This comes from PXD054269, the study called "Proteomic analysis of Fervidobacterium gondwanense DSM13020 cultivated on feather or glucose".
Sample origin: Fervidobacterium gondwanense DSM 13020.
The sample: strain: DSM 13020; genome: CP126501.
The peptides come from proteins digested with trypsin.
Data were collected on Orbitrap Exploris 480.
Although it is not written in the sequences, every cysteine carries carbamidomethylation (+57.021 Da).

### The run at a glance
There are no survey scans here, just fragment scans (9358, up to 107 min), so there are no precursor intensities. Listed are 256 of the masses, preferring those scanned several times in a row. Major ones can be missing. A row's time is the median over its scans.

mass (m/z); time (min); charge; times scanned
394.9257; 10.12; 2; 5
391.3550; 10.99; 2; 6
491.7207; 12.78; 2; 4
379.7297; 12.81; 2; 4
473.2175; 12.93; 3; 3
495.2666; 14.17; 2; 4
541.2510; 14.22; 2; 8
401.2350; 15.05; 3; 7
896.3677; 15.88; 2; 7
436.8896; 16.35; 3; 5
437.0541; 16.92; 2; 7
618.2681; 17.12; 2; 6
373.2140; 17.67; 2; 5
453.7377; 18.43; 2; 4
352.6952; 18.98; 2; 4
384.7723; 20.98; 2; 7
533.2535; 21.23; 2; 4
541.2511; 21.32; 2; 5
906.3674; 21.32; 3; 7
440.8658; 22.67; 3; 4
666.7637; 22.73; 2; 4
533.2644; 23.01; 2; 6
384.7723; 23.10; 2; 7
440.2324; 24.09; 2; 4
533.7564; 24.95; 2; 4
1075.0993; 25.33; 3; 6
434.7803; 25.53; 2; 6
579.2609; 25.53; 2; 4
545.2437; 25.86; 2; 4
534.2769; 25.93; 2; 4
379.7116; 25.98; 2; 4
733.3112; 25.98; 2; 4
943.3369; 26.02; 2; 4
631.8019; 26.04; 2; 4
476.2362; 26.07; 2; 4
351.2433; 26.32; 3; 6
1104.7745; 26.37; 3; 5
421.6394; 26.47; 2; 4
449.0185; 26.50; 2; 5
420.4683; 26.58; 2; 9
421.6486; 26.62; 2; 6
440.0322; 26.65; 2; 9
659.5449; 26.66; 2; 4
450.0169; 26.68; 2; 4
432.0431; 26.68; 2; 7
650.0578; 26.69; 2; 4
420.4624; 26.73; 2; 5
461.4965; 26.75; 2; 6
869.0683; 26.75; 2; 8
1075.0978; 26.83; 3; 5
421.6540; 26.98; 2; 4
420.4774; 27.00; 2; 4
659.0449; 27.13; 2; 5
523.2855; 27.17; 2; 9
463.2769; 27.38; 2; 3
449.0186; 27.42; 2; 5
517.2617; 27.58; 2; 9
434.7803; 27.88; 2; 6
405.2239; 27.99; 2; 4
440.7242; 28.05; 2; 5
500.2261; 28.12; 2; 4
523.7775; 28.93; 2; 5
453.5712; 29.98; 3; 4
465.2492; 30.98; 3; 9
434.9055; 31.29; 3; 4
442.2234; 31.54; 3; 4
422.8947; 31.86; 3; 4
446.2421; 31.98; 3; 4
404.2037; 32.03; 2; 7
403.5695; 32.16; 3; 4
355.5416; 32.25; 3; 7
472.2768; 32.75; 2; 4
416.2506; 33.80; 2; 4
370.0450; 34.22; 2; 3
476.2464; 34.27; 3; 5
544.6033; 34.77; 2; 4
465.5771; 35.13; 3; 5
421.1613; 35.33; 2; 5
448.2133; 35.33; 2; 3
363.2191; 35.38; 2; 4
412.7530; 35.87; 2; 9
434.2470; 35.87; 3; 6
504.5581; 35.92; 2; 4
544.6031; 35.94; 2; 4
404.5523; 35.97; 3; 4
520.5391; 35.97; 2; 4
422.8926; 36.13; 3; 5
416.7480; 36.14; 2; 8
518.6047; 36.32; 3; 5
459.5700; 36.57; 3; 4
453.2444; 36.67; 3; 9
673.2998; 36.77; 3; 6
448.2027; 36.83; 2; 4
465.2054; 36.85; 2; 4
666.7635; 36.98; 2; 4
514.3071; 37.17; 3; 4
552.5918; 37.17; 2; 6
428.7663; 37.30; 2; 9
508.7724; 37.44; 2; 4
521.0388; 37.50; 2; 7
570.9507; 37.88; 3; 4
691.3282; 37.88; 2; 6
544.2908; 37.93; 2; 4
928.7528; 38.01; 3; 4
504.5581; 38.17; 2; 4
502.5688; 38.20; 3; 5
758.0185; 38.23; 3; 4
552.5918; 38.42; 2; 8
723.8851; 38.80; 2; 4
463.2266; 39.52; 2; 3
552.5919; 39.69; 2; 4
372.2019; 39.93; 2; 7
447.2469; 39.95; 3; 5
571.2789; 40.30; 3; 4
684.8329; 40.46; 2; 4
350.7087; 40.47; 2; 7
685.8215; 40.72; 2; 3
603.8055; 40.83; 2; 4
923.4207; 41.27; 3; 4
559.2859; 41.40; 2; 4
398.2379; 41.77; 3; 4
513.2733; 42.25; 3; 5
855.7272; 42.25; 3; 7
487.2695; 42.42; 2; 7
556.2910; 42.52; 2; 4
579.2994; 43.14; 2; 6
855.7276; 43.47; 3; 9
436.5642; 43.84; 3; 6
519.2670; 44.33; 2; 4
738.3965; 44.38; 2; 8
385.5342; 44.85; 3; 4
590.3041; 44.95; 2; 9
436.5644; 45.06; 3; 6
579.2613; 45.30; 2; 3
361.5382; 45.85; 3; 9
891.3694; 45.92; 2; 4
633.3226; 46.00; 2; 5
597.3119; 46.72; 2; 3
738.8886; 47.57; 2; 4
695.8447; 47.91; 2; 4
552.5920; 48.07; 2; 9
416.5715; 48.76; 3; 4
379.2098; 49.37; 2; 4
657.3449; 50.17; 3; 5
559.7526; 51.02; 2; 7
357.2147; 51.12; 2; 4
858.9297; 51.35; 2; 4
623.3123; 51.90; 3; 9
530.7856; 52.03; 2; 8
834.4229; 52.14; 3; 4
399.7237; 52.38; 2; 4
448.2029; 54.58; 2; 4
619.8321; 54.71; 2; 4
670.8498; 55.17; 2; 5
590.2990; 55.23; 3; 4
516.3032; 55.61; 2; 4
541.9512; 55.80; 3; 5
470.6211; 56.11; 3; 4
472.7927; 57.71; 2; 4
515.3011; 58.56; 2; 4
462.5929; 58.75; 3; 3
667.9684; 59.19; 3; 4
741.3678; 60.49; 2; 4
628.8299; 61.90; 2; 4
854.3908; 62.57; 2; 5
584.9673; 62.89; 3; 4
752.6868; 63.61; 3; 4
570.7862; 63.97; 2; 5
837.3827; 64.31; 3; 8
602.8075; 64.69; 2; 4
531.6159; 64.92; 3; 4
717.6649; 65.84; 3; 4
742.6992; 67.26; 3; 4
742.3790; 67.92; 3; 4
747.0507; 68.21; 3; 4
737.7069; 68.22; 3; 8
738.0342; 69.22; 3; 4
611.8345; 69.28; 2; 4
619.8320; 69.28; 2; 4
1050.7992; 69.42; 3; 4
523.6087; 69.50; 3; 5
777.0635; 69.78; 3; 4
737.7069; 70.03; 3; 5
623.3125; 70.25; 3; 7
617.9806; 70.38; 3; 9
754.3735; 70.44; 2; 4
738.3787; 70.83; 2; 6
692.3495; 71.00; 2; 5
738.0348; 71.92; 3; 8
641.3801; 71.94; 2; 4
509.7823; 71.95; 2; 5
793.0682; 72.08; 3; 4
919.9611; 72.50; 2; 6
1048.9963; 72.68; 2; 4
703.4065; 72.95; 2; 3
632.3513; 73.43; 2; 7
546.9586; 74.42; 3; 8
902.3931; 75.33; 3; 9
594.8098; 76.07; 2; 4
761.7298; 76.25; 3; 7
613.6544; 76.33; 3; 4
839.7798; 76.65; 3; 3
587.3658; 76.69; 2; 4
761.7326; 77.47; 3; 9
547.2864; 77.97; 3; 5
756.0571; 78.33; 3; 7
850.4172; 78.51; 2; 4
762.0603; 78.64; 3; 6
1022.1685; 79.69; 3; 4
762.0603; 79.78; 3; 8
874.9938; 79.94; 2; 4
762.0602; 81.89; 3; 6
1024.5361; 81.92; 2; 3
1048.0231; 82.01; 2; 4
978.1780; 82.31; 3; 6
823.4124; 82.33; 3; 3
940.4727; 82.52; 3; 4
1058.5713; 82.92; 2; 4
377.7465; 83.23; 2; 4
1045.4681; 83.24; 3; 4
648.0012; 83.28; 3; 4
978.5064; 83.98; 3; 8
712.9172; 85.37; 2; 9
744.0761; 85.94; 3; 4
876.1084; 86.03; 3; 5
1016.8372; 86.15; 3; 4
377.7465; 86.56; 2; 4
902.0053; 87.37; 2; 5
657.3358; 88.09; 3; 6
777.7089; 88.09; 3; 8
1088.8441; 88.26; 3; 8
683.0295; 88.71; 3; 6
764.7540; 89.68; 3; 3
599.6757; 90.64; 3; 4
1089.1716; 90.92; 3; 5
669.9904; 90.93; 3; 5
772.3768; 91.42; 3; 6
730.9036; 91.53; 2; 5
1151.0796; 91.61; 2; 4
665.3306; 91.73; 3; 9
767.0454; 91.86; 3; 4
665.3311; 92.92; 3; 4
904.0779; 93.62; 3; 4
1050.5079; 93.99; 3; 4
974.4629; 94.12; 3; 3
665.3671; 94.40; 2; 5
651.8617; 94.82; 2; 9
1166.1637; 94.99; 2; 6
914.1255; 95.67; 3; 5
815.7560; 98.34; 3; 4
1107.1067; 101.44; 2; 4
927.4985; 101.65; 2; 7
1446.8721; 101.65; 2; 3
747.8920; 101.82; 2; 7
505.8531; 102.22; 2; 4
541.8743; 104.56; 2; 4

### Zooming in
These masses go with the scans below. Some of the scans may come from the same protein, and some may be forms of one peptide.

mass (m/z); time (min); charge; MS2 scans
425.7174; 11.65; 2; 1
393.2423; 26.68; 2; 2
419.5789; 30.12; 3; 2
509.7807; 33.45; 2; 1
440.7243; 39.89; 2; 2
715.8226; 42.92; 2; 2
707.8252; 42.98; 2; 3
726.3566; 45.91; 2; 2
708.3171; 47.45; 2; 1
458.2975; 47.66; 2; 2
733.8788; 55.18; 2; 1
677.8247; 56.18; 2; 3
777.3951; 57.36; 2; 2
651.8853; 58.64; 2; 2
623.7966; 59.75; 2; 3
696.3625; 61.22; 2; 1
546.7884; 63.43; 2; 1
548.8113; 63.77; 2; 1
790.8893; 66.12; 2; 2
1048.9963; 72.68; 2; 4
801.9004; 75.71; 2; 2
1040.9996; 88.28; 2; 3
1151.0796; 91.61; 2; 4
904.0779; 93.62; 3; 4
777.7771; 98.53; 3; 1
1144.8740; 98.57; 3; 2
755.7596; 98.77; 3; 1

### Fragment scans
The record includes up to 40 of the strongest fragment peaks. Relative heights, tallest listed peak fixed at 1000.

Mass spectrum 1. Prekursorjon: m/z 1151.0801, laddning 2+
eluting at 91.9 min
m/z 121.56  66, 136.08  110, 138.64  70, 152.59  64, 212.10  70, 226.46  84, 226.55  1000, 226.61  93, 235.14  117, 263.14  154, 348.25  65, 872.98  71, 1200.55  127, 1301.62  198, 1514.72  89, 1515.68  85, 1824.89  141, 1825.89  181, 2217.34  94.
Shortlist: {"YVLTPNVNVTGFYGTLTGNDR": 0.90}
From: Uncharacterized protein (SAMN02745226_00382, A0A1M7S047)
What each peak is:
mz,ion
1301.62,y12
1825.89,y17 13C
263.14,b2
1824.89,y17
1200.55,y11
235.14,a2
136.08,imm(Y)
1514.72,y14

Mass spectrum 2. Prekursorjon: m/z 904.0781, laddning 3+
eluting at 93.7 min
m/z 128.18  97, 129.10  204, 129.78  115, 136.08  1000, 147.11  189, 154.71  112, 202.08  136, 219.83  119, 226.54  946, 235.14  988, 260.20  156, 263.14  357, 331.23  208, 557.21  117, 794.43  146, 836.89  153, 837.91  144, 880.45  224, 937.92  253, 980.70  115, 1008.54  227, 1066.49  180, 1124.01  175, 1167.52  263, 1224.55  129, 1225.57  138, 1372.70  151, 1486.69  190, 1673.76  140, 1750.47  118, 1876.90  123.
Shortlist: {"VYNSDGSISDWDSEFKSEFADALK": 0.99}
From: Uncharacterized protein (SAMN02745226_00382, A0A1M7S047)
What each peak is:
mz,ion
136.08,imm(Y)
235.14,a2
263.14,b2
1167.52,y21(2+)
937.92,y16(2+)
1008.54,y9
880.45,y8
331.23,y3
129.10,y1-H2O
1486.69,y13
147.11,y1
1066.49,y19(2+)
1124.01,y20(2+)
260.20,y2
836.89,y14(2+)
202.08,internal NS
1224.55,y22(2+)

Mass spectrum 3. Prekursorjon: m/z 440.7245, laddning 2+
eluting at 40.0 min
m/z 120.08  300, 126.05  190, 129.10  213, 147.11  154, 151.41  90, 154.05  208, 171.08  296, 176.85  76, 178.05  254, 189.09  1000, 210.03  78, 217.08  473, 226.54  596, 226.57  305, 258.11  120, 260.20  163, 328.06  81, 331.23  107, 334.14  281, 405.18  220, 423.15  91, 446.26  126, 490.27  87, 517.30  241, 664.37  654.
Relative to scan 2, the neutral mass is about 1829.78 Da lighter. Recurring here: that scan's y1, y2 and y3.
Shortlist: {"SEFADALK": 0.99}
From: Uncharacterized protein (SAMN02745226_00382, A0A1M7S047)
What each peak is:
mz,ion
189.09,a2
664.37,y6
217.08,b2
120.08,imm(F)
334.14,internal FAD
517.30,y5
405.18,internal FADA
129.10,y1-H2O
260.20,y2
147.11,y1
446.26,y4
258.11,internal ADA
331.23,y3

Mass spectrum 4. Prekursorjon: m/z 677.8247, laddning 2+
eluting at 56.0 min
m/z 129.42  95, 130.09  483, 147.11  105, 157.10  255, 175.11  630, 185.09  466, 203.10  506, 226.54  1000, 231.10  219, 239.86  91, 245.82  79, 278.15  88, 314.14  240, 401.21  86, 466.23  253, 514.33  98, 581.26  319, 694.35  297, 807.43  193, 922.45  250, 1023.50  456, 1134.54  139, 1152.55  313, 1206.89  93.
Shortlist: {"TTETDLIDSTMK": 0.99}
From: Uncharacterized protein (SAMN02745226_00382, A0A1M7S047)
What each peak is:
mz,ion
175.11,a2
203.10,b2
130.09,y1-NH3
185.09,b2-H2O
1023.50,y9
581.26,y5
1152.55,y10
694.35,y6
466.23,y4
922.45,y8
314.14,b3-H2O
231.10,internal TE
807.43,y7
1134.54,y10-H2O
147.11,y1
278.15,y2

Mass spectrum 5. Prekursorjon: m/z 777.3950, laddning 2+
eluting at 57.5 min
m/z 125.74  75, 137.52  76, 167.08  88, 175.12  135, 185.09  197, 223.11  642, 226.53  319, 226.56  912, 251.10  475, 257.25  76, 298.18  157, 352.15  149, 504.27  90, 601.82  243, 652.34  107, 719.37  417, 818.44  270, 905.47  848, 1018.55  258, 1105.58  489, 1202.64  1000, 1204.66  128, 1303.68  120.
Shortlist: {"SYTPSLSVSQDITR": 0.99}
From: Uncharacterized protein (SAMN02745226_00741, A0A1M7SCH4)
What each peak is:
mz,ion
1202.64,y11
905.47,y8
223.11,a2
1105.58,y10
251.10,b2
719.37,y6
818.44,y7
1018.55,y9
601.82,y11(2+)
185.09,internal PS
298.18,internal PSL
352.15,b3
175.12,y1
1303.68,y12
652.34,y12(2+)
504.27,y4
167.08,internal PS-H2O

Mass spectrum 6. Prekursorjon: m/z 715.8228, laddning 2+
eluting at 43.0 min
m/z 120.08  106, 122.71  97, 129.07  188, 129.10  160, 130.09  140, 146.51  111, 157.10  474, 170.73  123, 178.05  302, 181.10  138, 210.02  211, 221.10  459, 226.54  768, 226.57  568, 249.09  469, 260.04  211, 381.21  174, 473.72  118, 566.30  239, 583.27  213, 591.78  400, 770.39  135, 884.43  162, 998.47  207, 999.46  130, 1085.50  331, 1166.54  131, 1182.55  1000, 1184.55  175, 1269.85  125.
Shortlist: {"M(+15.99)TPSNNGFNASFK": 0.99}
From: Uncharacterized protein (SAMN02745226_00382, A0A1M7S047)
What each peak is:
mz,ion
1182.55,y11
249.09,b2
221.10,a2
591.78,y11(2+)
1085.50,y10
566.30,y5
583.27,y11-NH3(2+)
998.47,y9
381.21,y3
884.43,y8
129.10,y1-H2O
130.09,y1-NH3
770.39,y7
120.08,imm(F)

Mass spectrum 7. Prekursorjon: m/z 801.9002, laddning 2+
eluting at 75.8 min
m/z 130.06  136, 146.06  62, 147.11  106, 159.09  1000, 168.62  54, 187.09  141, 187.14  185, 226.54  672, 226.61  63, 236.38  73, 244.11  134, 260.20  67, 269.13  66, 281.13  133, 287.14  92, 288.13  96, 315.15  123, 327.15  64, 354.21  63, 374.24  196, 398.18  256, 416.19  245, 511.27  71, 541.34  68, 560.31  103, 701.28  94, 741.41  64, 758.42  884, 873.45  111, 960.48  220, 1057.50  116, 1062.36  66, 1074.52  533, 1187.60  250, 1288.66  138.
Shortlist: {"AGWTINSDPTWNLK": 0.99}
From: Uncharacterized protein (SAMN02745226_00382, A0A1M7S047)
What each peak is:
mz,ion
159.09,imm(W)
758.42,y6
1074.52,y9
398.18,b4-H2O
1187.60,y10
416.19,b4
960.48,y8
374.24,y3
1288.66,y11
244.11,internal GW
315.15,b3
1057.50,y9-NH3
873.45,y7
147.11,y1
560.31,y4
288.13,internal WT
511.27,b5-H2O
260.20,y2

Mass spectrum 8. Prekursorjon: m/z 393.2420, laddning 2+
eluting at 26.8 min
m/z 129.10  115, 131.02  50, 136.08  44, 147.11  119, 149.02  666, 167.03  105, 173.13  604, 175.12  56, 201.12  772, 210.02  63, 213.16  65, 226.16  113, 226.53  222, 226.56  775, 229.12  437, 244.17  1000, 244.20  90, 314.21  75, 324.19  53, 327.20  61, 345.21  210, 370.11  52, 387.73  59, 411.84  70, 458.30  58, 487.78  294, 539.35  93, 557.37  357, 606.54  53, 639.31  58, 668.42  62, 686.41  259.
Shortlist: {"VEVLTPK": 0.95}
From: Uncharacterized protein (SAMN02745226_00741, A0A1M7SCH4)
What each peak is:
mz,ion
244.17,y2
201.12,a2
229.12,b2
557.37,y5
686.41,y6
345.21,y3
147.11,y1
129.10,y1-H2O
226.16,y2-H2O
539.35,y5-H2O
314.21,internal VLT
213.16,internal VL
327.20,y3-H2O
458.30,y4

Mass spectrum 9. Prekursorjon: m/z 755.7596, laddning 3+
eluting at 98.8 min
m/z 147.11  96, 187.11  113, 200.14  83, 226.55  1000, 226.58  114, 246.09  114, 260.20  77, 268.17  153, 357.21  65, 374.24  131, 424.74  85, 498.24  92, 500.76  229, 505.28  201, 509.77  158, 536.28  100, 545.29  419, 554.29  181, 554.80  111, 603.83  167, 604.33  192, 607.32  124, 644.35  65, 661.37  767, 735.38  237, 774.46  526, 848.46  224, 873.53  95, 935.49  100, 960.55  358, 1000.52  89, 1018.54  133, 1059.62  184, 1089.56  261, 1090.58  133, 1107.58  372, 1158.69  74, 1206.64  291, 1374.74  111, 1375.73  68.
Shortlist: {"NIEHLQISTAVVSVLGVMNLK": 0.99}
From: Uncharacterized protein (SAMN02745226_00741, A0A1M7SCH4)
What each peak is:
mz,ion
661.37,y6
774.46,y7
545.29,b10-H2O(2+)
1107.58,b10
960.55,y9
1206.64,b11
1089.56,b10-H2O
735.38,b6
848.46,b7
505.28,y4
604.33,b11(2+) 13C
1059.62,y10
554.29,b10(2+)
603.83,b11(2+)
509.77,b9-H2O(2+)
1018.54,b9-H2O
374.24,y3
607.32,b5
246.09,internal MN
187.11,internal VS
1374.74,b13-H2O
935.49,b8
147.11,y1
873.53,y8
424.74,b7(2+)
200.14,a2
260.20,y2
1158.69,y11
1375.73,b13-NH3
644.35,y6-NH3
357.21,y3-NH3

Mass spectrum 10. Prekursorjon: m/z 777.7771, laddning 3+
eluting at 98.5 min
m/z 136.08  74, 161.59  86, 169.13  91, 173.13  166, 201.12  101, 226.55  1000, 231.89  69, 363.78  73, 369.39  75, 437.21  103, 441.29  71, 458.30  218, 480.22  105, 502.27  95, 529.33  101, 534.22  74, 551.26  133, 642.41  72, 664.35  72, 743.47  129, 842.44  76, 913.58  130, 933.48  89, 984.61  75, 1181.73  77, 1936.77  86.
Shortlist: {"TVYGVTVSGSLSPVAGLTLAPTLK": 0.90}
From: Uncharacterized protein (SAMN02745226_00382, A0A1M7S047)
What each peak is:
mz,ion
458.30,y4
173.13,a2
913.58,y9
743.47,y7
201.12,b2
529.33,y5
502.27,b5-H2O
933.48,b10-H2O
984.61,y10
136.08,imm(Y)
642.41,y6

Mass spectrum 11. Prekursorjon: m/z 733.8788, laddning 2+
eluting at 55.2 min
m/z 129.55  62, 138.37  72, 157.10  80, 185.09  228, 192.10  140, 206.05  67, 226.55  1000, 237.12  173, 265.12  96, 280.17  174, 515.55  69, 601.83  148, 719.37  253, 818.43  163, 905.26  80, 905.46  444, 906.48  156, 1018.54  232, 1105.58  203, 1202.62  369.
Against scan 5, the neutral mass is about 87.03 Da lighter. Shared peaks include scan 5's y6, y7, y8, y9, y10, y11 and y11(2+). Moved by the same mass: that scan's b3 to 265.12 (b2 here).
Shortlist: {"YTPSLSVSQDITR": 0.99}
From: Uncharacterized protein (SAMN02745226_00741, A0A1M7SCH4)
What each peak is:
mz,ion
905.46,y8
1202.62,y11
719.37,y6
1018.54,y9
185.09,internal PS
1105.58,y10
237.12,a2
818.43,y7
601.83,y11(2+)
265.12,b2
157.10,internal PS-CO

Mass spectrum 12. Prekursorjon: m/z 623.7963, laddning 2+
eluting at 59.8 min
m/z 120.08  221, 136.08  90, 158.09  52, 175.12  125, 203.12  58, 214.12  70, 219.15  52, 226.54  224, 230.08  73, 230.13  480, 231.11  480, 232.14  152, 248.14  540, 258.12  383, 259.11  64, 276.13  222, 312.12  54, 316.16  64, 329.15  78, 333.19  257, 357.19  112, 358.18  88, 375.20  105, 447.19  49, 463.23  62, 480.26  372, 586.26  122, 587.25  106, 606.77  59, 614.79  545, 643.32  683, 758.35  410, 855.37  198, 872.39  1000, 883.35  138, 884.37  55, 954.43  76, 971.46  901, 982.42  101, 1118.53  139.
Shortlist: {"QFVNDYFTGR": 0.99}
From: Uncharacterized protein (SAMN02745226_00382, A0A1M7S047)
What each peak is:
mz,ion
872.39,y7
971.46,y8
643.32,y5
614.79,precursor-H2O(2+)
248.14,a2
758.35,y6
258.12,b2-H2O
480.26,y4
333.19,y3
276.13,b2
120.08,imm(F)
855.37,y7-NH3
232.14,y2
1118.53,y9
175.12,y1
586.26,b5-H2O
357.19,b3-H2O
587.25,b5-NH3
375.20,b3
136.08,imm(Y)
358.18,b3-NH3
329.15,internal VND
954.43,y8-NH3
230.08,internal ND
214.12,internal VN
259.11,b2-NH3
316.16,y3-NH3
463.23,y4-NH3
158.09,y1-NH3

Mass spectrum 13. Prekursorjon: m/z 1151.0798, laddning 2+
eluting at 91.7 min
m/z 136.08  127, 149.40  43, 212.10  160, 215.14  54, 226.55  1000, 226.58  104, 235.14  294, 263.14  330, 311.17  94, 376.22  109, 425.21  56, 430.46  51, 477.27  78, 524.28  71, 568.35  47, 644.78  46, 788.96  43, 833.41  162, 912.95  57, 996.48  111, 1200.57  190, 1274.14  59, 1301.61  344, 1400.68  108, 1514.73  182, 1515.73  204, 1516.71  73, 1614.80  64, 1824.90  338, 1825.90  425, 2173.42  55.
Same precursor as scan 1 and at about the same time. The peaks in common include scan 1's b2, y11, y12, y14 and y17.
Shortlist: {"YVLTPNVNVTGFYGTLTGNDR": 0.90}
From: Uncharacterized protein (SAMN02745226_00382, A0A1M7S047)
What each peak is:
mz,ion
1825.90,y17 13C
1301.61,y12
1824.90,y17
263.14,b2
235.14,a2
1515.73,y14 13C
1200.57,y11
1514.73,y14
833.41,y8
212.10,internal PN
136.08,imm(Y)
996.48,y9
376.22,b3
1400.68,y13
311.17,internal PNV
477.27,b4
524.28,internal PNVNV
912.95,y17(2+)
425.21,internal PNVN
215.14,internal LT

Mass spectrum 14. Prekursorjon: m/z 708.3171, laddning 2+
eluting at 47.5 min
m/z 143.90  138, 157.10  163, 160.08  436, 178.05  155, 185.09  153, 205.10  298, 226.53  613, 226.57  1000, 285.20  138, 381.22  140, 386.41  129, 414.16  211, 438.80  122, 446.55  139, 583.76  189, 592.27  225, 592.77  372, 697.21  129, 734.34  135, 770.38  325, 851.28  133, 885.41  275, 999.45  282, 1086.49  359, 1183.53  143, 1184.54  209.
Shortlist: {"MTPSNN(+0.98)GFNASFK": 0.98}
From: Uncharacterized protein (SAMN02745226_00382, A0A1M7S047)
What each peak is:
mz,ion
1086.49,y10
770.38,y7
205.10,a2
999.45,y9
885.41,y8
592.27,y11(2+)
414.16,internal PSNN(+0.98)
1184.54,y11 13C
583.76,y11-NH3(2+)
1183.53,y11
381.22,y3

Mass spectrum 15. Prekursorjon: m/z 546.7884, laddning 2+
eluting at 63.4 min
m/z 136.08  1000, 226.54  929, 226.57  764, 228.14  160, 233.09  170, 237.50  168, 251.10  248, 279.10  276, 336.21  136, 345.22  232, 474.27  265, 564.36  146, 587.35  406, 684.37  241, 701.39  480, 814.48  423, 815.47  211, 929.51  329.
Shortlist: {"YDINLEIGR": 0.99}
From: Outer membrane protein beta-barrel domain-containing protein (SAMN02745226_01554, A0A1M7T559)
What each peak is:
mz,ion
136.08,imm(Y)
701.39,y6
814.48,y7
587.35,y5
929.51,y8
279.10,b2
474.27,y4
251.10,a2
684.37,y6-NH3
345.22,y3
228.14,internal IN

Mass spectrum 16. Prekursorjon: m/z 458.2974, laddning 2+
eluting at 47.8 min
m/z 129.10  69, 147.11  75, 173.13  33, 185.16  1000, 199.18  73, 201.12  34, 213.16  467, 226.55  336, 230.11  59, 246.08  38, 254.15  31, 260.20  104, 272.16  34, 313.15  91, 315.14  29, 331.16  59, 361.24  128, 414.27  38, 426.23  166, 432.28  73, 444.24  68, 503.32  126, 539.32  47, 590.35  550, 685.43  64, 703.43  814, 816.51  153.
Shortlist: {"VLISAATLK": 0.99}
From: Uncharacterized protein (SAMN02745226_00741, A0A1M7SCH4)
What each peak is:
mz,ion
185.16,a2
703.43,y7
590.35,y6
213.16,b2
816.51,y8
361.24,y3
503.32,y5
260.20,y2
147.11,y1
432.28,y4
129.10,y1-H2O
685.43,y7-H2O
230.11,internal SAA
331.16,internal SAAT
414.27,y4-H2O
201.12,internal IS
272.16,internal ISA
173.13,internal IS-CO
254.15,internal ISA-H2O

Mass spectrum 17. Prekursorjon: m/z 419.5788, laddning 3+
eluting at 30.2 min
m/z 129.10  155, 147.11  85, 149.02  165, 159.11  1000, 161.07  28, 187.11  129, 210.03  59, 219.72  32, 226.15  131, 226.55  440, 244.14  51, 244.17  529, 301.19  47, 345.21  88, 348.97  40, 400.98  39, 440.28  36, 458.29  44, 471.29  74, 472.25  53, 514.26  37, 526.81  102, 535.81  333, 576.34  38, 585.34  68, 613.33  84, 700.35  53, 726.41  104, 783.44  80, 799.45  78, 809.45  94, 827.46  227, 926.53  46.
Compared with scan 8, the neutral mass is about 471.25 Da heavier. The peaks in common include scan 8's y1, y2, y3 and y4. Moved by the same mass: that scan's b2 to 700.35 (b6 here).
Shortlist: {"SVERVEVLTPK": 0.99}
From: Uncharacterized protein (SAMN02745226_00741, A0A1M7SCH4)
What each peak is:
mz,ion
159.11,a2
244.17,y2
535.81,y9(2+)
129.10,y1-H2O
226.15,y2-H2O
187.11,b2
526.81,y9-H2O(2+)
345.21,y3
147.11,y1
471.29,y8(2+)
585.34,y10(2+)
700.35,b6
472.25,b4
458.29,y4
576.34,y10-H2O(2+)
514.26,internal ERVE
440.28,y4-H2O

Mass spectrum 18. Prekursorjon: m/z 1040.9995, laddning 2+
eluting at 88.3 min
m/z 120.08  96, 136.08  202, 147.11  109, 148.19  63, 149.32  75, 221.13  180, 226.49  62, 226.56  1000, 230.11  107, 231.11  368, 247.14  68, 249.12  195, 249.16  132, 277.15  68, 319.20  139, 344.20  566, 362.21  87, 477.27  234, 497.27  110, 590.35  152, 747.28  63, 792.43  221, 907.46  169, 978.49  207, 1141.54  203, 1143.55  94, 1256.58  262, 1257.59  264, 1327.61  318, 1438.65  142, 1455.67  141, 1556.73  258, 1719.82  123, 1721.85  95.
Shortlist: {"FTLYTQADYADAMLSATAK": 0.99}
From: Uncharacterized protein (SAMN02745226_00382, A0A1M7S047)
What each peak is:
mz,ion
344.20,b3-H2O
231.11,b2-H2O
1327.61,y13
1257.59,y12 13C
1256.58,y12
1556.73,y15
477.27,y5
792.43,y8
978.49,y10
1141.54,y11
136.08,imm(Y)
249.12,b2
221.13,a2
907.46,y9
590.35,y6
1438.65,y14-NH3
1455.67,y14
319.20,y3
249.16,internal LY-CO
1719.82,y16
147.11,y1
230.11,internal TQ
120.08,imm(F)
362.21,b3
277.15,internal LY

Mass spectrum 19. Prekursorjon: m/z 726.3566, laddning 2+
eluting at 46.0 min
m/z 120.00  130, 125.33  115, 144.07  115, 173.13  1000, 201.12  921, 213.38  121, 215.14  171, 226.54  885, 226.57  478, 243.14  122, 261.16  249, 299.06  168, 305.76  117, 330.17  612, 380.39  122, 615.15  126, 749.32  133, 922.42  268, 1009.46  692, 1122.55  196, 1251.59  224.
Shortlist: {"SLEISSATCEINK": 0.90}
From: Uncharacterized protein (SAMN02745226_00741, A0A1M7SCH4)
What each peak is:
mz,ion
173.13,a2
201.12,b2
1009.46,y9
330.17,b3
922.42,y8
261.16,y2
1251.59,y11
1122.55,y10
215.14,internal LE-CO
243.14,internal LE

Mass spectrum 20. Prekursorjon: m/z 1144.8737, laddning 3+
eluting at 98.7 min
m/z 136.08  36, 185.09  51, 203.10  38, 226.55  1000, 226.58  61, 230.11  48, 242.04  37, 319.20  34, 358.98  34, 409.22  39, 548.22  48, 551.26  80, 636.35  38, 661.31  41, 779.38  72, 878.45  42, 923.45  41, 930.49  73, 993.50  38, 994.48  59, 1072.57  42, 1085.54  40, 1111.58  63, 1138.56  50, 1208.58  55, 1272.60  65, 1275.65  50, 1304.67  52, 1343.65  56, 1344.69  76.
Shortlist: {"TTETDLIDSTMKFTLYTQADYADAM(+15.99)LSATAK": 0.60, "none of these": 0.40}
From: Uncharacterized protein (SAMN02745226_00382, A0A1M7S047), if the peptide is right
What each peak is:
mz,ion
930.49,y10-CH4SO
1272.60,y23(2+)
994.48,y10
1208.58,y12-CH4SO
185.09,b2-H2O
548.22,b5
923.45,y9
661.31,b6
203.10,b2
136.08,imm(Y)
319.20,y3

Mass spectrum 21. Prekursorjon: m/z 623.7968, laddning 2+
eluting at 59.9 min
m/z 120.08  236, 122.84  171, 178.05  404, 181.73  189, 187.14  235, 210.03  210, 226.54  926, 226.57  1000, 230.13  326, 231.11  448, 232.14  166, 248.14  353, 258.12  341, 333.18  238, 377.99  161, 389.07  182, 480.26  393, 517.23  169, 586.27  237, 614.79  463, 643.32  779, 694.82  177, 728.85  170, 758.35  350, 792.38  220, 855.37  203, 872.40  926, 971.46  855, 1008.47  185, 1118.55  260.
Same precursor as scan 12 and at about the same time. Recurring here: that scan's y2, y3, y4, y5, y6, y7 and y8.
Shortlist: {"QFVNDYFTGR": 0.99}
From: Uncharacterized protein (SAMN02745226_00382, A0A1M7S047)
What each peak is:
mz,ion
872.40,y7
971.46,y8
643.32,y5
614.79,precursor-H2O(2+)
480.26,y4
248.14,a2
758.35,y6
258.12,b2-H2O
333.18,y3
586.27,b5-H2O
120.08,imm(F)
855.37,y7-NH3
232.14,y2

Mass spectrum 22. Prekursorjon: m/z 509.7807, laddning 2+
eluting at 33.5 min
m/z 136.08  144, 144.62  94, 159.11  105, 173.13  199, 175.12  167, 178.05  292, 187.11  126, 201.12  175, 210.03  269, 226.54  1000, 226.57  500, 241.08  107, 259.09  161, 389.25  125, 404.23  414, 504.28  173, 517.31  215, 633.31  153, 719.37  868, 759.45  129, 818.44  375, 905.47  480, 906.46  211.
Compared with scan 11, the neutral mass is about 448.20 Da lighter. Shared peaks include that scan's y6, y7 and y8.
Shortlist: {"LSVSQDITR": 0.99}
From: Uncharacterized protein (SAMN02745226_00741, A0A1M7SCH4)
What each peak is:
mz,ion
719.37,y6
905.47,y8
818.44,y7
173.13,a2
201.12,b2
504.28,y4
175.12,y1
389.25,y3

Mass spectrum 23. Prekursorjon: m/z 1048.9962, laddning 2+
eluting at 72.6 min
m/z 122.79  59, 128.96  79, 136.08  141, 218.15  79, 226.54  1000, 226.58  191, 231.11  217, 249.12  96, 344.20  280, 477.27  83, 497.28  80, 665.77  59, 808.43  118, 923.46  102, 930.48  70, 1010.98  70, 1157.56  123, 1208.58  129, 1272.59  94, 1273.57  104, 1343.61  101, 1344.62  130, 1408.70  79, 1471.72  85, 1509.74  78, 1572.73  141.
Against scan 18, the neutral mass is about 15.99 Da heavier. The peaks in common include that scan's b2 and y5. Moved by the same mass: scan 18's y8 to 808.43, y9 to 923.46, y11 to 1157.56, y12 to 1272.59, y13 to 1343.61.
Shortlist: {"FTLYTQADYADAM(+15.99)LSATAK": 0.99}
From: Uncharacterized protein (SAMN02745226_00382, A0A1M7S047)
What each peak is:
mz,ion
344.20,b3-H2O
231.11,b2-H2O
136.08,imm(Y)
1572.73,y15
1344.62,y13 13C
1208.58,y12-CH4SO
1157.56,y11
808.43,y8
923.46,y9
1343.61,y13
249.12,b2
1272.59,y12
477.27,y5
218.15,y2

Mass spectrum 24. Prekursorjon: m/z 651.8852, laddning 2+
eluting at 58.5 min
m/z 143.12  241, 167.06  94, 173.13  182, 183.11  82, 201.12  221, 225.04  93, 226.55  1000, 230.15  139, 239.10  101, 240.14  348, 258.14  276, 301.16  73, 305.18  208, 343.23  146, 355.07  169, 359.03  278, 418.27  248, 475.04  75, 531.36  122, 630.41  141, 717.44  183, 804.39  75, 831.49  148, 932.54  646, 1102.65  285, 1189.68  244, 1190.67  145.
Shortlist: {"ISGITNSVILGTK": 0.99}
From: Uncharacterized protein (SAMN02745226_00741, A0A1M7SCH4)
What each peak is:
mz,ion
932.54,y9
240.14,b3-H2O
1102.65,y11
258.14,b3
418.27,y4
1189.68,y12
201.12,b2
305.18,y3
717.44,y7
173.13,a2
831.49,y8
630.41,y6
230.15,a3
531.36,y5
183.11,b2-H2O

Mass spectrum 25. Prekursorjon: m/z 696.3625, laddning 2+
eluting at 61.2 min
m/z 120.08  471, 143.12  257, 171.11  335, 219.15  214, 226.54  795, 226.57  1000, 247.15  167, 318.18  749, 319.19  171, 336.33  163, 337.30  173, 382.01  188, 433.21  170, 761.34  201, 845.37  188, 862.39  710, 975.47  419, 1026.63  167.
Shortlist: {"AVFVLTGGVDDNGK": 0.90}
From: Carbohydrate family 9 binding domain-like (SAMN02745226_01740, A0A1M7T986)
What each peak is:
mz,ion
318.18,b3
862.39,y9
120.08,imm(F)
975.47,y10
171.11,b2
143.12,a2
761.34,y8
845.37,y9-NH3

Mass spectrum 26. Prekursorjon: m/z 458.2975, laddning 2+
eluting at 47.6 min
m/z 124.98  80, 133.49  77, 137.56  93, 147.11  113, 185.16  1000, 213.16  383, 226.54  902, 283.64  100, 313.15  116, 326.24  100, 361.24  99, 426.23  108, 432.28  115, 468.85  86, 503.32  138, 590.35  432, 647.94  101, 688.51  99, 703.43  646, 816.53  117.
Same precursor as scan 16 and at about the same time. Shared peaks include that scan's b2, y1, y3, y4, y5, y6 and y7.
Shortlist: {"VLISAATLK": 0.99}
From: Uncharacterized protein (SAMN02745226_00741, A0A1M7SCH4)
What each peak is:
mz,ion
185.16,a2
703.43,y7
590.35,y6
213.16,b2
503.32,y5
816.53,y8
432.28,y4
147.11,y1
326.24,b3
361.24,y3

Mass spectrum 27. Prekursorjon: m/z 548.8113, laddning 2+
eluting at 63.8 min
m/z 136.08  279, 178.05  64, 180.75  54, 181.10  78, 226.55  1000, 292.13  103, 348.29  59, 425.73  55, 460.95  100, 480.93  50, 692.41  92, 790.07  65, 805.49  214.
Shortlist: {"YQLAVALYR": 0.90}
From: Ciliary protein causing Leber congenital amaurosis disease (SAMN02745226_00924, A0A1M7SJ10)
What each peak is:
mz,ion
136.08,imm(Y)
805.49,y7
292.13,b2
692.41,y6

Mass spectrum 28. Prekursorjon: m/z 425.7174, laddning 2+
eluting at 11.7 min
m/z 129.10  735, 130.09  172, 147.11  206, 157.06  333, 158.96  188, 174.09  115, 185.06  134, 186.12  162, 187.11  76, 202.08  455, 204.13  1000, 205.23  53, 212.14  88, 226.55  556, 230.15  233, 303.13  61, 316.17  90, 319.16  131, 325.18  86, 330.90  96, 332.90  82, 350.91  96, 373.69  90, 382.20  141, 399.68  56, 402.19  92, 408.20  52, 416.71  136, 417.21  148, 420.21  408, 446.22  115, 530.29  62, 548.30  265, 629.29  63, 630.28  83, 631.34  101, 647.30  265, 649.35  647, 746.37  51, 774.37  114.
Shortlist: {"SNTKTDGK": 0.99}
From: Uncharacterized protein (SAMN02745226_00382, A0A1M7S047)
What each peak is:
mz,ion
204.13,y2
129.10,y1-H2O
649.35,y6
202.08,b2
420.21,y4
647.30,b6
548.30,y5
230.15,internal TK
147.11,y1
130.09,y1-NH3
186.12,y2-H2O
417.21,precursor-NH3(2+)
382.20,y7(2+)
416.71,precursor-H2O(2+)
185.06,b2-NH3
319.16,y3
174.09,a2
446.22,internal TKTD
631.34,y6-H2O
402.19,y4-H2O
316.17,y6-H2O(2+)
212.14,internal TK-H2O
325.18,y6(2+)
187.11,y2-NH3
629.29,b6-H2O
530.29,y5-H2O
303.13,b3
746.37,y7-NH3

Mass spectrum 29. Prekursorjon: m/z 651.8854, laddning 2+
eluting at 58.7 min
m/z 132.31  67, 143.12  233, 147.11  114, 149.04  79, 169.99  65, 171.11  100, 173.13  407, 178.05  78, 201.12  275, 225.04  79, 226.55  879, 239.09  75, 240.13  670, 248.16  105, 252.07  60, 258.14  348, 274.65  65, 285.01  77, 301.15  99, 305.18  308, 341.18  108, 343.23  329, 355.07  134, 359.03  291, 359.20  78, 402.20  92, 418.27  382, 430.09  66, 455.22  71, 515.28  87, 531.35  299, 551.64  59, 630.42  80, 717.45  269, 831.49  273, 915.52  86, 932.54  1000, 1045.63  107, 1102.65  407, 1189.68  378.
The same precursor as scan 24 and at about the same time. Recurring here: scan 24's y4, y5, y6, y7, y8, y9, y11 and y12.
Shortlist: {"ISGITNSVILGTK": 0.99}
From: Uncharacterized protein (SAMN02745226_00741, A0A1M7SCH4)
What each peak is:
mz,ion
932.54,y9
240.13,b3-H2O
1102.65,y11
173.13,a2
418.27,y4
1189.68,y12
258.14,b3
305.18,y3
531.35,y5
201.12,b2
831.49,y8
717.45,y7
143.12,internal GI-CO
147.11,y1
1045.63,y10
248.16,y2
171.11,internal GI
301.15,internal NSV
402.20,internal TNSV
915.52,y9-NH3
630.42,y6

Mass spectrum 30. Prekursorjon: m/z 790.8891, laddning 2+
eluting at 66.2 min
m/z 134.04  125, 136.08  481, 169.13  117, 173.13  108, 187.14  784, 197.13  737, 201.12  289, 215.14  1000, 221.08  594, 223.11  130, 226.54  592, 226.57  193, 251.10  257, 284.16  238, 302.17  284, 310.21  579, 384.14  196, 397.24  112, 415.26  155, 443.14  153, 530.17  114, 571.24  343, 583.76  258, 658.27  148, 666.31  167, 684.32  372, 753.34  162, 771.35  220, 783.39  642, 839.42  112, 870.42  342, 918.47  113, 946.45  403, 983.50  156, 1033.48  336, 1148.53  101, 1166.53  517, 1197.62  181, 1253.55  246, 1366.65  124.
Shortlist: {"ITLSPDDDKLVYSD": 0.99}
From: Uncharacterized protein (SAMN02745226_00741, A0A1M7SCH4)
What each peak is:
mz,ion
215.14,b2
187.14,a2
197.13,b2-H2O
221.08,y2
310.21,b3-H2O
1166.53,y10
136.08,imm(Y)
684.32,internal PDDDKL
571.24,internal PDDDK
201.12,internal LS
302.17,internal TLS
583.76,y10(2+)
251.10,internal YS
1253.55,y11
284.16,internal TLS-H2O
384.14,y3
415.26,b4
443.14,internal PDDD
223.11,internal YS-CO
134.04,y1
1366.65,y12
839.42,y7
397.24,b4-H2O
173.13,internal LS-CO

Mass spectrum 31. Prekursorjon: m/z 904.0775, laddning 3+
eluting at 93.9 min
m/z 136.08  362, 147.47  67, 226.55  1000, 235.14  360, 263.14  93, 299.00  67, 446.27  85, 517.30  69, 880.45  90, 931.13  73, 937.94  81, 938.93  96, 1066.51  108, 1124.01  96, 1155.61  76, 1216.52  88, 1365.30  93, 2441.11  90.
The same precursor as scan 2 and at about the same time. Shared peaks include scan 2's b2, y8, y16(2+), y19(2+) and y20(2+).
Shortlist: {"VYNSDGSISDWDSEFKSEFADALK": 0.90}
From: Uncharacterized protein (SAMN02745226_00382, A0A1M7S047)
What each peak is:
mz,ion
136.08,imm(Y)
235.14,a2
1066.51,y19(2+)
1124.01,y20(2+)
263.14,b2
880.45,y8
446.27,y4
937.94,y16(2+)
1155.61,y10
517.30,y5

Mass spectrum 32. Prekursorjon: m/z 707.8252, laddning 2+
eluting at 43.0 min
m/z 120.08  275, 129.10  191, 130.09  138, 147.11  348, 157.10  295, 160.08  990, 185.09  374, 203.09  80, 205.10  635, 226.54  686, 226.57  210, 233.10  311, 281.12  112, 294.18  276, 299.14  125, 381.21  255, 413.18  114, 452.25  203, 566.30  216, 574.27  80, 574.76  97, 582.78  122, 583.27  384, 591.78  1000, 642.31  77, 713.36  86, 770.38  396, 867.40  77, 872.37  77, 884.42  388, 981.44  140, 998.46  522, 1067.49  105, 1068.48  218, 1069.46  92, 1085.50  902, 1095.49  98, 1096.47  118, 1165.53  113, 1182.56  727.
Against scan 14, the neutral mass is about 0.98 Da lighter. Recurring here: that scan's y3 and y7. Moved by the same mass, divided by the ion's charge: scan 14's y8 to 884.42, y9 to 998.46, y10 to 1085.50, y11 to 1182.56, y11(2+) to 591.78.
Shortlist: {"MTPSNNGFNASFK": 0.99}
From: Uncharacterized protein (SAMN02745226_00382, A0A1M7S047)
What each peak is:
mz,ion
591.78,y11(2+)
1085.50,y10
1182.56,y11
205.10,a2
998.46,y9
770.38,y7
884.42,y8
583.27,y11-NH3(2+)
185.09,internal PS
147.11,y1
233.10,b2
157.10,internal PS-CO
294.18,y2
120.08,imm(F)
381.21,y3
1068.48,y10-NH3
566.30,y5
452.25,y4
129.10,y1-H2O
981.44,y9-NH3
130.09,y1-NH3
299.14,internal PSN
582.78,y11-H2O(2+)
413.18,internal PSNN
1165.53,y11-NH3
281.12,internal PSN-H2O
1067.49,y10-H2O
713.36,y6
642.31,y12(2+)
867.40,y8-NH3

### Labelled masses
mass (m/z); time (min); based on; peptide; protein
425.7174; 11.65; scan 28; SNTKTDGK; Uncharacterized protein (A0A1M7S047)
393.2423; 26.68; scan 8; VEVLTPK; Uncharacterized protein (A0A1M7SCH4)
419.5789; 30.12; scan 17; SVERVEVLTPK; Uncharacterized protein (A0A1M7SCH4)
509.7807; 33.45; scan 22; LSVSQDITR; Uncharacterized protein (A0A1M7SCH4)
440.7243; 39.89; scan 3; SEFADALK; Uncharacterized protein (A0A1M7S047)
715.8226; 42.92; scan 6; M(+15.99)TPSNNGFNASFK; Uncharacterized protein (A0A1M7S047)
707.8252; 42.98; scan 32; MTPSNNGFNASFK; Uncharacterized protein (A0A1M7S047)
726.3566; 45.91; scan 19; SLEISSATCEINK; Uncharacterized protein (A0A1M7SCH4)
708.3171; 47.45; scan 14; MTPSNN(+0.98)GFNASFK; Uncharacterized protein (A0A1M7S047)
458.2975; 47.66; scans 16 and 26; VLISAATLK; Uncharacterized protein (A0A1M7SCH4)
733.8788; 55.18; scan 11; YTPSLSVSQDITR; Uncharacterized protein (A0A1M7SCH4)
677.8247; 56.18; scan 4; TTETDLIDSTMK; Uncharacterized protein (A0A1M7S047)
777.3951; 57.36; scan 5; SYTPSLSVSQDITR; Uncharacterized protein (A0A1M7SCH4)
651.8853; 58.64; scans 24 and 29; ISGITNSVILGTK; Uncharacterized protein (A0A1M7SCH4)
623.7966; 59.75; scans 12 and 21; QFVNDYFTGR; Uncharacterized protein (A0A1M7S047)
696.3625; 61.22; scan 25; AVFVLTGGVDDNGK; Carbohydrate family 9 binding domain-like (A0A1M7T986)
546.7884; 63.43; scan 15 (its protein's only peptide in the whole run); YDINLEIGR; Outer membrane protein beta-barrel domain-containing protein (A0A1M7T559) (rests on one peptide)
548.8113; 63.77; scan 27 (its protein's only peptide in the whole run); YQLAVALYR; Ciliary protein causing Leber congenital amaurosis disease (A0A1M7SJ10) (rests on one peptide)
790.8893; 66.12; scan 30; ITLSPDDDKLVYSD; Uncharacterized protein (A0A1M7SCH4)
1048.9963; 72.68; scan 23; FTLYTQADYADAM(+15.99)LSATAK; Uncharacterized protein (A0A1M7S047)
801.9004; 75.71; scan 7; AGWTINSDPTWNLK; Uncharacterized protein (A0A1M7S047)
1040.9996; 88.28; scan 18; FTLYTQADYADAMLSATAK; Uncharacterized protein (A0A1M7S047)
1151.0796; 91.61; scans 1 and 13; YVLTPNVNVTGFYGTLTGNDR; Uncharacterized protein (A0A1M7S047)
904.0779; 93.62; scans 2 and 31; VYNSDGSISDWDSEFKSEFADALK; Uncharacterized protein (A0A1M7S047)
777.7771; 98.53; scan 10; TVYGVTVSGSLSPVAGLTLAPTLK; Uncharacterized protein (A0A1M7S047)
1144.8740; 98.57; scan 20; TTETDLIDSTMKFTLYTQADYADAM(+15.99)LSATAK (uncertain); Uncharacterized protein (A0A1M7S047), if the peptide is right
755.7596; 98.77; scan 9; NIEHLQISTAVVSVLGVMNLK; Uncharacterized protein (A0A1M7SCH4)

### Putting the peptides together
- Scans 1, 2, 3, 4, 6, 7, 10, 12, 13, 14, 18, 21, 23, 28, 31 and 32: 10 peptides of Uncharacterized protein (SAMN02745226_00382, A0A1M7S047). These scans cover residues 107-140, 231-254, 266-273, 329-359 and 395-442 of its 449 residues. Scan 20 may belong here too.
- Scans 5, 8, 9, 11, 16, 17, 19, 22, 24, 26, 29 and 30: 10 peptides of Uncharacterized protein (SAMN02745226_00741, A0A1M7SCH4). These scans cover residues 38-132 of its 198 residues.